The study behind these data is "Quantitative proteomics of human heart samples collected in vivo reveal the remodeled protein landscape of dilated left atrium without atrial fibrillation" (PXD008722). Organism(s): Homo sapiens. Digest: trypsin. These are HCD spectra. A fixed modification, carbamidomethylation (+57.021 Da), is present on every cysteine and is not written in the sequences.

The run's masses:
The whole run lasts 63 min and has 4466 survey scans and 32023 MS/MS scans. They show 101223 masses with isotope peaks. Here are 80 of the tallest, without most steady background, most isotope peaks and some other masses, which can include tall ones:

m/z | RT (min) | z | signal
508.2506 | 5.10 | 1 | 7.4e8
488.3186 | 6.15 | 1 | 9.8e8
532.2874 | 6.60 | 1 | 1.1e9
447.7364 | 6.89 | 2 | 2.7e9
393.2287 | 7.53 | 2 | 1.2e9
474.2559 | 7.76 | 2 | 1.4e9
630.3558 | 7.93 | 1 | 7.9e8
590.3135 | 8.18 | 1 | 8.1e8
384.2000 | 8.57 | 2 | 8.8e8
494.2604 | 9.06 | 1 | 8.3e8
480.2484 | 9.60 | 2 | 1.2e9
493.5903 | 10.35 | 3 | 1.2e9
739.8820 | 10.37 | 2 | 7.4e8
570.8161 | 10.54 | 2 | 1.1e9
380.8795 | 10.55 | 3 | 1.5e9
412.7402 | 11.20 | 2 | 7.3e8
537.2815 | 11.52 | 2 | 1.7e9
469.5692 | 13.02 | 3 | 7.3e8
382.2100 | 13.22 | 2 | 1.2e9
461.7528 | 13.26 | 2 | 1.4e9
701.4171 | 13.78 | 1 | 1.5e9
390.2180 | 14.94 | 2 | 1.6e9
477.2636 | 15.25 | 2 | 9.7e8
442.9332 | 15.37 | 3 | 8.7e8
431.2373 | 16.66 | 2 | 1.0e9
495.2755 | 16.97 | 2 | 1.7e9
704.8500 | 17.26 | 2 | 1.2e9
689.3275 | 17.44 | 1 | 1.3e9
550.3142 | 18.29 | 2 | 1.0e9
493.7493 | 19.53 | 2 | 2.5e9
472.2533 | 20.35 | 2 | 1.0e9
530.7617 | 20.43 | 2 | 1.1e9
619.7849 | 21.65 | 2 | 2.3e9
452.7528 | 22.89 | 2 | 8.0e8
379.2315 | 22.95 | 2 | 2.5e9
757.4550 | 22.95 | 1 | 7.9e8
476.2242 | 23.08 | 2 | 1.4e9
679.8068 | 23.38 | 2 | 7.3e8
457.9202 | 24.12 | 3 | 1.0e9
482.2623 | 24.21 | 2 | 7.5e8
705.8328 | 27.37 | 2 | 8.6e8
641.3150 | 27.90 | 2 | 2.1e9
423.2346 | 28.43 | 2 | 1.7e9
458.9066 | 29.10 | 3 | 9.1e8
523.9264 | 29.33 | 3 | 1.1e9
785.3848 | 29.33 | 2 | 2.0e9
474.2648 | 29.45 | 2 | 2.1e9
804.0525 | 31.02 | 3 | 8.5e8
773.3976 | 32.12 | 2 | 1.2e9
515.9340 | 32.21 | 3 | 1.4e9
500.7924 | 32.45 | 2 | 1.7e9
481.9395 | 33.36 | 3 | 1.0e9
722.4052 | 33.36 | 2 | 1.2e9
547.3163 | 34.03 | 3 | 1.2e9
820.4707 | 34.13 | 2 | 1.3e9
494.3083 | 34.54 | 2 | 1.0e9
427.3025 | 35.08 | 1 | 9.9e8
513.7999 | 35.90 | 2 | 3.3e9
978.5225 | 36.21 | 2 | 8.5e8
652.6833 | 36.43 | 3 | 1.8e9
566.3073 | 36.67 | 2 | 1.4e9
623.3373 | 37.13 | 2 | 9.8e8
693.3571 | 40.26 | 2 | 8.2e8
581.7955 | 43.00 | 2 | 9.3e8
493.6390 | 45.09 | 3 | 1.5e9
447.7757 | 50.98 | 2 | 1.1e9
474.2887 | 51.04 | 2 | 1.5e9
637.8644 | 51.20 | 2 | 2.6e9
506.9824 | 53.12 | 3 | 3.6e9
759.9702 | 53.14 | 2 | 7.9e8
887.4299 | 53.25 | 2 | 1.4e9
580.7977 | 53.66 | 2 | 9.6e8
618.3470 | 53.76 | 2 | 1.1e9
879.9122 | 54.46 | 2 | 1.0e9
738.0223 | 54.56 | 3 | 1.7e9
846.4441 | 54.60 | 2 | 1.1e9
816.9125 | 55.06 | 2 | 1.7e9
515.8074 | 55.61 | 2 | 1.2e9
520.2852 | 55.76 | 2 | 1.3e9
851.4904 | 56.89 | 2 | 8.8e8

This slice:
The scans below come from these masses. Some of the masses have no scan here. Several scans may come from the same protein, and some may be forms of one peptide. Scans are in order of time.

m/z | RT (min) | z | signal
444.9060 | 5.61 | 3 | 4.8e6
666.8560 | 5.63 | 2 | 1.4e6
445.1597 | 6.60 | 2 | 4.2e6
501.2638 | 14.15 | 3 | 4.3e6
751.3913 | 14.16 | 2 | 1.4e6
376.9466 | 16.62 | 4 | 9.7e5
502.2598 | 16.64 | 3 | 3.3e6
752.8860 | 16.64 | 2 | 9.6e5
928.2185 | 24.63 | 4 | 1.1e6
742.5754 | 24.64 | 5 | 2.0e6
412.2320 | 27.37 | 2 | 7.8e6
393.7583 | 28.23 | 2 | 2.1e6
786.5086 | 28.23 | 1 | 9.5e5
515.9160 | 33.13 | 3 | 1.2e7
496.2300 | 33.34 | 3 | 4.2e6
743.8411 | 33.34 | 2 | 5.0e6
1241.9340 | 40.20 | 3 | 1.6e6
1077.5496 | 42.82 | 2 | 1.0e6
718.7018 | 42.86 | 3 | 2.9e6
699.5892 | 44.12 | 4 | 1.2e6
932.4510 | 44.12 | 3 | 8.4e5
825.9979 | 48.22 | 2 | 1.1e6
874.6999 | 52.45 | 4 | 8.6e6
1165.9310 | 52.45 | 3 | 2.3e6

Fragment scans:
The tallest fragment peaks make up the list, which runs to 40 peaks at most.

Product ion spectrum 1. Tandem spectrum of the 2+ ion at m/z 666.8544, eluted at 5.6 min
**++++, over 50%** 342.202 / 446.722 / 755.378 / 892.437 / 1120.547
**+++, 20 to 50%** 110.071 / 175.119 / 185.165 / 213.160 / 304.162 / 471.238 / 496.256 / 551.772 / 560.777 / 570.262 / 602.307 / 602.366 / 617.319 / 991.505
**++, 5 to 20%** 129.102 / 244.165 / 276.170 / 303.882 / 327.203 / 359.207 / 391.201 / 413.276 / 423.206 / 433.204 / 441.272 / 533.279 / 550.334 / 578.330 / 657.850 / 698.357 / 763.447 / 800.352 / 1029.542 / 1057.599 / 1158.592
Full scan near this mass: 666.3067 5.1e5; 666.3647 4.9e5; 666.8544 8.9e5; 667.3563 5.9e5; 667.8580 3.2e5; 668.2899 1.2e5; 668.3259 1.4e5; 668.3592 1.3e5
Ranked matches:
#1 VIEVHGKHEER	99%
Protein: Alpha-crystallin B chain (CRYAB, P02511)
Assignments:
* 175.119 = y1 +R
* 304.162 = y2 +E
* 433.204 = y3 +E
* 570.262 = y4 +H
* 698.357 = y5 +K
* 755.378 = y6 +G
* 892.437 = y7 +H
* 446.722 = y7^2
* 991.505 = y8 +V
* 496.256 = y8^2
* 1120.547 = y9 +E
* 560.777 = y9^2
* 617.319 = y10^2 +I
* 213.160 = b2 +VI
* 342.202 = b3 +E
* 441.272 = b4 +V
* 578.330 = b5 +H
* 763.447 = b7 +GK
* 1029.542 = b9 +HE
* 1158.592 = b10 +E
* 551.772 = y9-H2O^2
* 185.165 = a2
* 413.276 = a4
* 550.334 = a5
* 657.850 = parent-H2O^2
* 110.071 = immonium H

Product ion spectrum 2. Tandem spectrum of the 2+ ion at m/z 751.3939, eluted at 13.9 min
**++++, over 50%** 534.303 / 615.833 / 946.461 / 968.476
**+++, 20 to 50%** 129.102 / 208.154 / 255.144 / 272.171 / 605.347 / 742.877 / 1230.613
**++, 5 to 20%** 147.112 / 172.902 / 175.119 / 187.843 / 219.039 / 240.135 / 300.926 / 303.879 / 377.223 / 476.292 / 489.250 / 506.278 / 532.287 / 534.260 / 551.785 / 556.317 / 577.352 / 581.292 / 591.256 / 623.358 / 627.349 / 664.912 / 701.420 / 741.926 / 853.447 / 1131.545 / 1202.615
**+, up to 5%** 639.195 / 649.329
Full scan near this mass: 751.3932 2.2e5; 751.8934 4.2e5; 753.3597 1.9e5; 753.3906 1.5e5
Ranked matches:
#1 AAEKRPAEDYVPR	99%
Protein: Transcription elongation factor A protein-like 3 (TCEAL3, Q969E4) (or a close relative)
Assignments:
* 175.119 = y1 +R
* 272.171 = y2 +P
* 534.303 = y4 +YV
* 649.329 = y5 +D
* 946.461 = y8 +PAE
* 551.785 = y9^2 +R
* 615.833 = y10^2 +K
* 556.317 = b5
* 853.447 = b8 +PAE
* 968.476 = b9 +D
* 1131.545 = b10 +Y
* 1230.613 = b11 +V
* 255.144 = y2-NH3
* 1202.615 = a11
* 742.877 = parent-NH3^2

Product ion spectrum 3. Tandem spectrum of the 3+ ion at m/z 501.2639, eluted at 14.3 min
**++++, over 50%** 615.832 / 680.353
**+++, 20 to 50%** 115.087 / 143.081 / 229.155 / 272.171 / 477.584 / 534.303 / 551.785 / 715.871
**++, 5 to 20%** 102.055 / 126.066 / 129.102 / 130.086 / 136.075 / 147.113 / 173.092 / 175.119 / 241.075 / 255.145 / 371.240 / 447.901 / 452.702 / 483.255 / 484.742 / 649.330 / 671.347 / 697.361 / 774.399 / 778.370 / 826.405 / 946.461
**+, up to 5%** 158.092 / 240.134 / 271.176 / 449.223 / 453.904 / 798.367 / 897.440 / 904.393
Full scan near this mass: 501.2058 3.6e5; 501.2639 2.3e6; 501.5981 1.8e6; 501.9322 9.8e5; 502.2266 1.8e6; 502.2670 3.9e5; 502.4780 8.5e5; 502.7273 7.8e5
Same neutral mass as scan 2, at another charge and at about the same time. The peaks in common include that scan's y1, y2, y4, y5, y8, y9^2 and y10^2.
Ranked matches:
#1 AAEKRPAEDYVPR	99%
Protein: Transcription elongation factor A protein-like 3 (TCEAL3, Q969E4) (or a close relative)
Assignments:
* 175.119 = y1 +R
* 272.171 = y2 +P
* 371.240 = y3 +V
* 534.303 = y4 +Y
* 649.330 = y5 +D
* 778.370 = y6 +E
* 946.461 = y8 +PA
* 551.785 = y9^2 +R
* 615.832 = y10^2 +K
* 680.353 = y11^2 +E
* 453.904 = y11^3
* 715.871 = y12^2 +A
* 477.584 = y12^3
* 143.081 = b2 +AA
* 484.742 = b9^2
* 158.092 = y1-NH3
* 255.145 = y2-NH3
* 671.347 = y11-H2O^2
* 115.087 = a2
* 102.055 = immonium E
* 136.075 = immonium Y

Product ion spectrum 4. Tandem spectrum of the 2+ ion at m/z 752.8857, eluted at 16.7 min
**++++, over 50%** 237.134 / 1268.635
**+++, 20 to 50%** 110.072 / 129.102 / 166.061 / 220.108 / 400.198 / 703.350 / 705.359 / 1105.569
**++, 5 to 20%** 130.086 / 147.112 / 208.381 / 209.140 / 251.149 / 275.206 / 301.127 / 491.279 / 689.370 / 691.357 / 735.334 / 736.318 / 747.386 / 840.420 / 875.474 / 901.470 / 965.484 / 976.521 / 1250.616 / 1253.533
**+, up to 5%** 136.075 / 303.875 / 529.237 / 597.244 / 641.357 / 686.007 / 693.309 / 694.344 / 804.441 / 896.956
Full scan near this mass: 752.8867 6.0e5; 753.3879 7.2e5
Ranked matches:
#1 VHYETALAESEKK	99%
Protein: Dystonin (DST, Q03001)
Assignments:
* 147.112 = y1 +K
* 275.206 = y2 +K
* 491.279 = y4 +SE
* 691.357 = y6 +AE
* 804.441 = y7 +L
* 875.474 = y8 +A
* 976.521 = y9 +T
* 1105.569 = y10 +E
* 1268.635 = y11 +Y
* 703.350 = y12^2 +H
* 237.134 = b2 +VH
* 400.198 = b3 +Y
* 529.237 = b4 +E
* 129.102 = y1-H2O
* 130.086 = y1-NH3
* 1250.616 = y11-H2O
* 694.344 = y12-H2O^2
* 209.140 = a2
* 301.127 = internal HY
* 110.072 = immonium H
* 136.075 = immonium Y

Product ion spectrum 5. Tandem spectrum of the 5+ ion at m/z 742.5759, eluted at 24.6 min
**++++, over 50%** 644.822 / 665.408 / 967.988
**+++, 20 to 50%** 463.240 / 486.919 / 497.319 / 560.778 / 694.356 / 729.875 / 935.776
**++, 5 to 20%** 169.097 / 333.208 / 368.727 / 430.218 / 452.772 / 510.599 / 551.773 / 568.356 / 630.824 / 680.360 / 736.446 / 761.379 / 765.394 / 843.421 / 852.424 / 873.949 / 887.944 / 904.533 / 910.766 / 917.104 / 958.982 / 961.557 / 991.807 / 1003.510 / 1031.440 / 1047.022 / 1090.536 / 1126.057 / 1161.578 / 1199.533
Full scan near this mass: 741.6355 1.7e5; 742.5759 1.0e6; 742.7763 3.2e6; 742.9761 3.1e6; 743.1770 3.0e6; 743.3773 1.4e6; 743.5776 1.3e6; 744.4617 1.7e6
Ranked matches:
#1 RSRPQASSYSPAVAASSAPATHTSYSEGPAAPAPKPR	90%
Protein: a variant or close relative of LIM domain-binding protein 3 (LDB3, O75112)
Assignments:
* 497.319 = y4
* 568.356 = y5 +A
* 665.408 = y6 +P
* 333.208 = y6^2
* 736.446 = y7 +A
* 368.727 = y7^2
* 904.533 = y9 +PA
* 452.772 = y9^2
* 961.557 = y10 +G
* 967.988 = y19^2
* 1003.510 = y20^2 +A
* 1047.022 = y21^2 +S
* 1090.536 = y22^2 +S
* 1126.057 = y23^2 +A
* 1161.578 = y24^2 +A
* 560.778 = b10^2
* 644.822 = b12^2 +PA
* 430.218 = b12^3
* 694.356 = b13^2 +V
* 463.240 = b13^3
* 729.875 = b14^2 +A
* 486.919 = b14^3
* 765.394 = b15^2 +A
* 510.599 = b15^3
* 852.424 = b17^2 +SS
* 887.944 = b18^2 +A
* 761.379 = b23^3
* 935.776 = b28^3
* 991.807 = b30^3 +PA
* 958.982 = y19-H2O^2
* 551.773 = b10-H2O^2
* 843.421 = b17-H2O^2
* 169.097 = internal PA

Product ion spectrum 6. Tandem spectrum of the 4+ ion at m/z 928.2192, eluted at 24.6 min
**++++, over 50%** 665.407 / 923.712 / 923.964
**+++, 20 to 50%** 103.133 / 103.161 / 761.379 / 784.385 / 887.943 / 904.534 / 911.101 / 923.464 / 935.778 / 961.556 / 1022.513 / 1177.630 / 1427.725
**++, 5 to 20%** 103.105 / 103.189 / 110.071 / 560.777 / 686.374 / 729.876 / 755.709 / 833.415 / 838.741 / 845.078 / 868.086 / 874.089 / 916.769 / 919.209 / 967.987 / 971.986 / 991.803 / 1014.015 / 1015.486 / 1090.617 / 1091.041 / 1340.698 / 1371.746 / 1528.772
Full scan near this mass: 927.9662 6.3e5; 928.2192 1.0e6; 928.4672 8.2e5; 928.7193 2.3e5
Ranked matches:
#1 RSRPQASSYSPAVAASSAPATHTSYSEGPAAPAPKPR at M+1	90%
Protein: a variant or close relative of LIM domain-binding protein 3 (LDB3, O75112)
Assignments:
* 665.407 = y6
* 904.534 = y9 +PAA
* 961.556 = y10 +G
* 1177.630 = y12 +SE
* 1340.698 = y13 +Y
* 1427.725 = y14 +S
* 1528.772 = y15 +T
* 833.415 = y16^2 +H
* 967.987 = y19^2 +PAT
* 560.777 = b10^2
* 729.876 = b14^2
* 887.943 = b18^2
* 971.986 = b20^2 +PA
* 1022.513 = b21^2 +T
* 1091.041 = b22^2 +H
* 761.379 = b23^3 +T
* 916.769 = b27^3
* 935.778 = b28^3 +G
* 991.803 = b30^3 +PA
* 1015.486 = b31^3 +A
* 923.464 = parent-H2O^4
* 923.712 = parent-NH3^4
* 110.071 = immonium H
* 923.964 = parent-NH3^4 isotope

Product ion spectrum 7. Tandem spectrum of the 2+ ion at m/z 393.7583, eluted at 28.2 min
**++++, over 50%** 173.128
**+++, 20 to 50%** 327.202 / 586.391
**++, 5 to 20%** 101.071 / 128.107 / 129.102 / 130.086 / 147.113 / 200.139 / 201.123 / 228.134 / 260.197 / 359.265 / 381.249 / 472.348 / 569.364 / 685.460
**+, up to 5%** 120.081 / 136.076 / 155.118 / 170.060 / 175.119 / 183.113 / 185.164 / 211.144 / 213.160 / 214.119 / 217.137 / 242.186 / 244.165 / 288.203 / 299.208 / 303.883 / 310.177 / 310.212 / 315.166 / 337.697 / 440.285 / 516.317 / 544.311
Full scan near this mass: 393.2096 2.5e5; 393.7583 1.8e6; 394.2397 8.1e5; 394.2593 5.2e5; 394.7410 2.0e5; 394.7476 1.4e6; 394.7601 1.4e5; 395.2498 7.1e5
Ranked matches:
#1 TVNLVLK	99%
Protein: Dystonin (DST, Q03001)
Assignments:
* 147.113 = y1 +K
* 260.197 = y2 +L
* 359.265 = y3 +V
* 472.348 = y4 +L
* 586.391 = y5 +N
* 685.460 = y6 +V
* 201.123 = b2 +TV
* 315.166 = b3 +N
* 129.102 = y1-H2O
* 130.086 = y1-NH3
* 242.186 = y2-H2O
* 569.364 = y5-NH3
* 183.113 = b2-H2O
* 173.128 = a2
* 185.164 = internal LV-CO
* 200.139 = internal NL-CO
* 213.160 = internal LV
* 214.119 = internal VN
* 228.134 = internal NL
* 327.202 = internal VNL
* 440.285 = internal NLVL

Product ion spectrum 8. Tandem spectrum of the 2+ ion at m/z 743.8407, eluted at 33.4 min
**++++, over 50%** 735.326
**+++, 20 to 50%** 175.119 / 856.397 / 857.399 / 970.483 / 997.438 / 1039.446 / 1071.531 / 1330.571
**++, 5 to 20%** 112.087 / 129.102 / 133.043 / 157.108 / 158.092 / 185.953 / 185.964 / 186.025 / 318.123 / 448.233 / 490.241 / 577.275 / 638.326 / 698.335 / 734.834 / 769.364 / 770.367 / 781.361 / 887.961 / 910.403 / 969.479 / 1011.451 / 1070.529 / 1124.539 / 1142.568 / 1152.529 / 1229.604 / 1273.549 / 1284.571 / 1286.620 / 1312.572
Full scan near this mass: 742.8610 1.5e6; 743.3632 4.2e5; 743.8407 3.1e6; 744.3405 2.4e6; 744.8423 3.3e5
Ranked matches:
#1 RGFEGSFEELCR	99%
Protein: Long-chain-fatty-acid--CoA ligase 1 (ACSL1, P33121)
Assignments:
* 175.119 = y1 +R
* 448.233 = y3 +LC
* 577.275 = y4 +E
* 997.438 = y8
* 1273.549 = y10 +FE
* 1330.571 = y11 +G
* 490.241 = b4
* 781.361 = b7 +GSF
* 910.403 = b8 +E
* 1039.446 = b9 +E
* 1152.529 = b10 +L
* 157.108 = y1-H2O
* 158.092 = y1-NH3
* 318.123 = y2-NH3
* 1011.451 = a9
* 1124.539 = a10
* 734.834 = parent-H2O^2
* 735.326 = parent-NH3^2
* 112.087 = immonium R-NH3
* 133.043 = immonium C(cam)

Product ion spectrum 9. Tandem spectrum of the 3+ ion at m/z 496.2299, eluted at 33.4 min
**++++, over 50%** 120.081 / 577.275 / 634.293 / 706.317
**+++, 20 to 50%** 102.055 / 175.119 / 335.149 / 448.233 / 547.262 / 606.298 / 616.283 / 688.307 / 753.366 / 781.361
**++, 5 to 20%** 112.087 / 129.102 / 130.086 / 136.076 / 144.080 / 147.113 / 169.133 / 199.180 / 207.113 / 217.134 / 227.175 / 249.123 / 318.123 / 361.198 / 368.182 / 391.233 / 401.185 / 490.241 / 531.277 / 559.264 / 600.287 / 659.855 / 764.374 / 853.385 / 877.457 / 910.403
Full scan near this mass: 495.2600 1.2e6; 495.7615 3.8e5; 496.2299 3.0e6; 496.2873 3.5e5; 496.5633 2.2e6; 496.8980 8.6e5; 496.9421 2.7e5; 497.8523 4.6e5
The same neutral mass as scan 8, at another charge and at about the same time. Recurring here: scan 8's b4, b7, b8, y1, y3 and y4.
Ranked matches:
#1 RGFEGSFEELCR	99%
Protein: Long-chain-fatty-acid--CoA ligase 1 (ACSL1, P33121)
Assignments:
* 175.119 = y1 +R
* 335.149 = y2 +C
* 448.233 = y3 +L
* 577.275 = y4 +E
* 706.317 = y5 +E
* 853.385 = y6 +F
* 361.198 = b3 +RGF
* 490.241 = b4 +E
* 547.262 = b5 +G
* 634.293 = b6 +S
* 781.361 = b7 +F
* 910.403 = b8 +E
* 318.123 = y2-NH3
* 559.264 = y4-H2O
* 688.307 = y5-H2O
* 616.283 = b6-H2O
* 606.298 = a6
* 753.366 = a7
* 102.055 = immonium E
* 112.087 = immonium R-NH3
* 120.081 = immonium F

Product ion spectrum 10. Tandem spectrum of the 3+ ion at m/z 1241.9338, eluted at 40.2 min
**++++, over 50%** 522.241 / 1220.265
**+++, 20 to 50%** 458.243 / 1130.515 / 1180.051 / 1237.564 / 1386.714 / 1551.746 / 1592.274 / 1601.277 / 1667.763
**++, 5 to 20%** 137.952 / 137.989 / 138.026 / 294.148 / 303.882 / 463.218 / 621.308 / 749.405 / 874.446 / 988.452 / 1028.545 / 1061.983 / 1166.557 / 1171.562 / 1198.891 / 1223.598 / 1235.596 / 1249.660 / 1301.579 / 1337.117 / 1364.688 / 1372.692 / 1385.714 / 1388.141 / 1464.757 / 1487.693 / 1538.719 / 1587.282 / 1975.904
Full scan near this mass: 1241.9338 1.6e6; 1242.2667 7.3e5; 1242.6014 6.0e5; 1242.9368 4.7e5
Ranked matches: none found

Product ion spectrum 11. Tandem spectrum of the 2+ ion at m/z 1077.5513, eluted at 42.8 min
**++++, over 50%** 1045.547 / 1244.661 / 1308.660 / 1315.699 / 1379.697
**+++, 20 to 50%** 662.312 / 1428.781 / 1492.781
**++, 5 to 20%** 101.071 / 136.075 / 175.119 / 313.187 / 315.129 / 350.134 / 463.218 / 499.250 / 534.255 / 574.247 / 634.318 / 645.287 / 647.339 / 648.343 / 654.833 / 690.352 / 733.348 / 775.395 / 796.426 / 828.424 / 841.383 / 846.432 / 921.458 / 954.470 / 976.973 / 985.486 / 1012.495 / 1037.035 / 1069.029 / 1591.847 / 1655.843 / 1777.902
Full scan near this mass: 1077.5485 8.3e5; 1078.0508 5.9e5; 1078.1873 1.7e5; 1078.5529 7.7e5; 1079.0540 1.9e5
Ranked matches:
#1 LAQGEYIAPEKIENIYM(+15.99)R	99%
Protein: Long-chain-fatty-acid--CoA ligase 1 (ACSL1, P33121)
Assignments:
* 175.119 = y1 +R
* 841.383 = y6
* 954.470 = y7 +I
* 1308.660 = y10 +PEK
* 654.833 = y10^2
* 1379.697 = y11 +A
* 690.352 = y11^2
* 1492.781 = y12 +I
* 1655.843 = y13 +Y
* 828.424 = y13^2
* 921.458 = y15^2 +GE
* 985.486 = y16^2 +Q
* 313.187 = b3 +LAQ
* 499.250 = b5 +GE
* 662.312 = b6 +Y
* 775.395 = b7 +I
* 846.432 = b8 +A
* 648.343 = y5-CH4SO
* 1244.661 = y10-CH4SO
* 1315.699 = y11-CH4SO
* 1428.781 = y12-CH4SO
* 1591.847 = y13-CH4SO
* 796.426 = y13-CH4SO^2
* 1777.902 = y15-CH4SO
* 976.973 = y16-NH3^2
* 1012.495 = y17-NH3^2
* 645.287 = b6-NH3
* 634.318 = a6
* 1045.547 = parent-CH4SO^2
* 1069.029 = parent-NH3^2
* 315.129 = internal QGE
* 350.134 = internal GEY
* 463.218 = internal GEYI
* 101.071 = immonium Q
* 136.075 = immonium Y

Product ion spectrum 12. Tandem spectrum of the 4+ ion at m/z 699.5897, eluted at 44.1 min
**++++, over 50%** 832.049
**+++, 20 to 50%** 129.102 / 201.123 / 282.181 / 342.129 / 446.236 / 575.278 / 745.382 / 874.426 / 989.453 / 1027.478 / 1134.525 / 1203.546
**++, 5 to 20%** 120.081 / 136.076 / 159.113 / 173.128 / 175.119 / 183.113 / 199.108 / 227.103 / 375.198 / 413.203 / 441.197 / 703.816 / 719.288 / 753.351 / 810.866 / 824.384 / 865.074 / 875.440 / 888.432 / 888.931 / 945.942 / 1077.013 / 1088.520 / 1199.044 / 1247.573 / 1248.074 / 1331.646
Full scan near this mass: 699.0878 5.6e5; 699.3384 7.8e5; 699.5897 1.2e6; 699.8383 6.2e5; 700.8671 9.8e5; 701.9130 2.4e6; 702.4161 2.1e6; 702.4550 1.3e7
Ranked matches:
#1 ISVPEDVYDKGCVKDVDEGLEAAER at M+2	99%
Protein: Acetyl-CoA carboxylase 2 (ACACB, O00763)
Assignments:
* 175.119 = y1 +R
* 375.198 = y3 +AE
* 446.236 = y4 +A
* 575.278 = y5 +E
* 745.382 = y7 +GL
* 874.426 = y8 +E
* 989.453 = y9 +D
* 1088.520 = y10 +V
* 1203.546 = y11 +D
* 1331.646 = y12 +K
* 824.384 = y15^2 +GCV
* 888.432 = y16^2 +K
* 945.942 = y17^2 +D
* 1027.478 = y18^2 +Y
* 1077.013 = y19^2 +V
* 1134.525 = y20^2 +D
* 1199.044 = y21^2 +E
* 1247.573 = y22^2 +P
* 832.049 = y22^3
* 865.074 = y23^3 +V
* 201.123 = b2 +IS
* 183.113 = b2-H2O
* 282.181 = b3-H2O
* 173.128 = a2
* 199.108 = internal PE-CO
* 227.103 = internal PE
* 342.129 = internal PED
* 413.203 = internal SVPE
* 441.197 = internal VPED
* 719.288 = internal PEDVYD
* 136.076 = immonium Y
* 888.931 = y16^2 isotope
* 1248.074 = y22^2 isotope

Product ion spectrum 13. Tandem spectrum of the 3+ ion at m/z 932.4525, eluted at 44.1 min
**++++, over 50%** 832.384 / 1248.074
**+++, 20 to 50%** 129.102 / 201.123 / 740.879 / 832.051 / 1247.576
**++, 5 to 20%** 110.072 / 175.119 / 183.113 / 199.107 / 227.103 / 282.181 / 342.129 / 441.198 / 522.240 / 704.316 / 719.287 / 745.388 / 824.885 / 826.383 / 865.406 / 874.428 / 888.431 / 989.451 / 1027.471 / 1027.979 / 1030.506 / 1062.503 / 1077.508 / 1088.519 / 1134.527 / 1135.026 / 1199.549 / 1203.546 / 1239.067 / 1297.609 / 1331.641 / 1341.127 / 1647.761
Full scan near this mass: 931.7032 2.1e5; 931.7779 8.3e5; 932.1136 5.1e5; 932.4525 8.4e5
Ranked matches:
#1 ISVPEDVYDKGCVKDVDEGLEAAER at M+2	99%
Protein: Acetyl-CoA carboxylase 2 (ACACB, O00763)
Assignments:
* 175.119 = y1 +R
* 745.388 = y7
* 874.428 = y8 +E
* 989.451 = y9 +D
* 1088.519 = y10 +V
* 1203.546 = y11 +D
* 1331.641 = y12 +K
* 1647.761 = y15 +GCV
* 888.431 = y16^2 +K
* 1027.471 = y18^2 +YD
* 1134.527 = y20^2 +DV
* 1247.576 = y22^2 +PE
* 832.051 = y22^3
* 201.123 = b2 +IS
* 1239.067 = y22-NH3^2
* 183.113 = b2-H2O
* 282.181 = b3-H2O
* 342.129 = internal PED
* 441.198 = internal VPED
* 719.287 = internal PEDVYD
* 832.384 = y22^3 isotope
* 1027.979 = y18^2 isotope
* 1135.026 = y20^2 isotope
* 1248.074 = y22^2 isotope

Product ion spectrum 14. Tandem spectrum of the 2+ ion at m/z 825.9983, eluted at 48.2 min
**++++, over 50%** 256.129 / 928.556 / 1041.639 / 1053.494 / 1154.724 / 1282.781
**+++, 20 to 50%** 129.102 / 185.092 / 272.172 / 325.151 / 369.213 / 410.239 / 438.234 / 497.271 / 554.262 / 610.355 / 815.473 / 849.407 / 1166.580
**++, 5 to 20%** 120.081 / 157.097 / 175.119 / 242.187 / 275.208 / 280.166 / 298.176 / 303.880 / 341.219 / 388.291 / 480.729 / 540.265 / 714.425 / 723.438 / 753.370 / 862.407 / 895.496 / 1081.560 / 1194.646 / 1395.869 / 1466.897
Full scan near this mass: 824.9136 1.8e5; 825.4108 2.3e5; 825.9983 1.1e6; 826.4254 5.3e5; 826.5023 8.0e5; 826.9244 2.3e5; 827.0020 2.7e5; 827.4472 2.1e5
Ranked matches:
#1 SPALQILLTNTKVPR	99%
Protein: Mevalonate kinase (MVK, Q03426)
Assignments:
* 175.119 = y1 +R
* 272.172 = y2 +P
* 714.425 = y6
* 815.473 = y7 +T
* 928.556 = y8 +L
* 1041.639 = y9 +L
* 1154.724 = y10 +I
* 1282.781 = y11 +Q
* 1395.869 = y12 +L
* 1466.897 = y13 +A
* 185.092 = b2 +SP
* 256.129 = b3 +A
* 369.213 = b4 +L
* 497.271 = b5 +Q
* 610.355 = b6 +I
* 723.438 = b7 +L
* 157.097 = a2
* 341.219 = a4
* 410.239 = internal PALQ

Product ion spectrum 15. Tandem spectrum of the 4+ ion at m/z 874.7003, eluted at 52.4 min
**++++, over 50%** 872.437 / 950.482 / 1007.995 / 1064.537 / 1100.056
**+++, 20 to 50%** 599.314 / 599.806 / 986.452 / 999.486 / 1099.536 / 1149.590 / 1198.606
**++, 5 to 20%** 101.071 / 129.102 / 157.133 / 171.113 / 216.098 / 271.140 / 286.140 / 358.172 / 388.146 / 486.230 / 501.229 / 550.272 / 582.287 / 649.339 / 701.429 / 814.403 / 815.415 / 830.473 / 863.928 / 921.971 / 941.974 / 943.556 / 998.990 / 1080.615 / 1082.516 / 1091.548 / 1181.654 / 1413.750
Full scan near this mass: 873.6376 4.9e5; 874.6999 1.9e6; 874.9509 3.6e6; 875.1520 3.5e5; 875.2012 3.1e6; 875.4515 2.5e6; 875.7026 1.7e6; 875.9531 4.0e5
Ranked matches:
#1 AAQSQLSQGDLVVAIDGVNTDTMTHLEAQNKIK	99%
Protein: LIM domain-binding protein 3 (LDB3, O75112)
Assignments:
* 701.429 = y6
* 830.473 = y7 +E
* 943.556 = y8 +L
* 1080.615 = y9 +H
* 1181.654 = y10 +T
* 1413.750 = y12 +TM
* 815.415 = y14^2 +TD
* 872.437 = y15^2 +N
* 921.971 = y16^2 +V
* 950.482 = y17^2 +G
* 1007.995 = y18^2 +D
* 1064.537 = y19^2 +I
* 1100.056 = y20^2 +A
* 1149.590 = y21^2 +V
* 271.140 = b3 +AAQ
* 358.172 = b4 +S
* 486.230 = b5 +Q
* 599.314 = b6 +L
* 814.403 = b8 +SQ
* 986.452 = b10 +GD
* 1099.536 = b11 +L
* 1198.606 = b12 +V
* 129.102 = y1-H2O
* 863.928 = y15-NH3^2
* 941.974 = y17-NH3^2
* 998.990 = y18-H2O^2
* 999.486 = y18-NH3^2
* 1091.548 = y20-NH3^2
* 582.287 = b6-NH3
* 1082.516 = b11-NH3
* 171.113 = internal VA
* 216.098 = internal QS
* 286.140 = internal GDL
* 388.146 = internal SQGD
* 101.071 = immonium Q

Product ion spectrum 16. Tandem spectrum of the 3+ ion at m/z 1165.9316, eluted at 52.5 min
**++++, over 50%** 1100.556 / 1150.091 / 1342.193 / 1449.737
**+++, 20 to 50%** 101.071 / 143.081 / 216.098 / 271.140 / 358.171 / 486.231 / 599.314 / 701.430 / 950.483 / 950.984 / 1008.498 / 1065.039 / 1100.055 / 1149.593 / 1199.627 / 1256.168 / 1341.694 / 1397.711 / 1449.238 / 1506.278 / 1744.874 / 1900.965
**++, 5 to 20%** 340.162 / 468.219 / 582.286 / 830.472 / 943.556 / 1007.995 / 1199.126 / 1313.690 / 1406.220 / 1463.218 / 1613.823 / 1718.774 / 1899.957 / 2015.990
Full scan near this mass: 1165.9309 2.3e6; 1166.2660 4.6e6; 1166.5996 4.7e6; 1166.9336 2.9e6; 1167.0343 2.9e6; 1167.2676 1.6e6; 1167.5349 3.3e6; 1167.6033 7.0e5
The same neutral mass as scan 15, at another charge and at about the same time. The peaks in common include scan 15's b6, y6, y7, y8, y17^2, y18^2, y20^2 and y21^2.
Ranked matches:
#1 AAQSQLSQGDLVVAIDGVNTDTMTHLEAQNKIK	90%
Protein: LIM domain-binding protein 3 (LDB3, O75112)
Assignments:
* 701.430 = y6
* 830.472 = y7 +E
* 943.556 = y8 +L
* 1899.957 = y17
* 950.483 = y17^2
* 1007.995 = y18^2 +D
* 1100.055 = y20^2 +AI
* 1149.593 = y21^2 +V
* 1199.126 = y22^2 +V
* 1341.694 = y25^2 +GDL
* 1449.238 = y27^2 +SQ
* 143.081 = b2 +AA
* 271.140 = b3 +Q
* 358.171 = b4 +S
* 486.231 = b5 +Q
* 599.314 = b6 +L
* 340.162 = b4-H2O
* 468.219 = b5-H2O
* 582.286 = b6-NH3
* 101.071 = immonium Q
* 950.984 = y17^2 isotope
* 1008.498 = y18^2 isotope
* 1100.556 = y20^2 isotope
* 1150.091 = y21^2 isotope
* 1199.627 = y22^2 isotope
* 1900.965 = y17 isotope

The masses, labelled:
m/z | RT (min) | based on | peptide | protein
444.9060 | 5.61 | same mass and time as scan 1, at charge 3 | VIEVHGKHEER | CRYAB
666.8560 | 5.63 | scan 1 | VIEVHGKHEER | CRYAB
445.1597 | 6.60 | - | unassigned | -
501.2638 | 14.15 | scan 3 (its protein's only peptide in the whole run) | AAEKRPAEDYVPR | TCEAL3 (or a close relative) (rests on one peptide)
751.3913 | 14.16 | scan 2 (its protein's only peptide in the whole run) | AAEKRPAEDYVPR | TCEAL3 (or a close relative) (rests on one peptide)
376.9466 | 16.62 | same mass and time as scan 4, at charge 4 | VHYETALAESEKK | DST
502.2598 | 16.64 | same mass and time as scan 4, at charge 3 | VHYETALAESEKK | DST
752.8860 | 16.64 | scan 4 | VHYETALAESEKK | DST
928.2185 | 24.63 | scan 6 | RSRPQASSYSPAVAASSAPATHTSYSEGPAAPAPKPR at M+1 | a variant or close relative of LDB3
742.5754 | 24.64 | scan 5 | RSRPQASSYSPAVAASSAPATHTSYSEGPAAPAPKPR | a variant or close relative of LDB3
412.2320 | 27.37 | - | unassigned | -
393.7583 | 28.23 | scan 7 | TVNLVLK | DST
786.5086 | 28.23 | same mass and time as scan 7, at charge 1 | TVNLVLK | DST
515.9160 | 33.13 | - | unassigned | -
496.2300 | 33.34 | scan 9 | RGFEGSFEELCR | ACSL1
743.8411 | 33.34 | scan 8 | RGFEGSFEELCR | ACSL1
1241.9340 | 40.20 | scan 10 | unassigned | -
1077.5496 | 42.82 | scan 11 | LAQGEYIAPEKIENIYM(+15.99)R | ACSL1
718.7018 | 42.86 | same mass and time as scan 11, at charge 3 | LAQGEYIAPEKIENIYM(+15.99)R | ACSL1
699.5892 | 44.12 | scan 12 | ISVPEDVYDKGCVKDVDEGLEAAER at M+2 | ACACB
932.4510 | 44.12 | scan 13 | ISVPEDVYDKGCVKDVDEGLEAAER at M+2 | ACACB
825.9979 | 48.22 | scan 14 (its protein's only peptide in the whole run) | SPALQILLTNTKVPR | MVK (rests on one peptide)
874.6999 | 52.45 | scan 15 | AAQSQLSQGDLVVAIDGVNTDTMTHLEAQNKIK | LDB3
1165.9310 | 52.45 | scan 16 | AAQSQLSQGDLVVAIDGVNTDTMTHLEAQNKIK | LDB3

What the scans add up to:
- Scans 4 and 7: 2 peptides of Dystonin (DST, Q03001). These scans cover residues 1173-1179 and 3902-3914 of its 7570 residues.
- Scans 5, 6, 15 and 16: 2 peptides of LIM domain-binding protein 3 (LDB3, O75112) or of its close relatives.
- Scans 8, 9 and 11: 2 peptides of Long-chain-fatty-acid--CoA ligase 1 (ACSL1, P33121). These scans cover residues 562-579 and 615-626 of its 698 residues.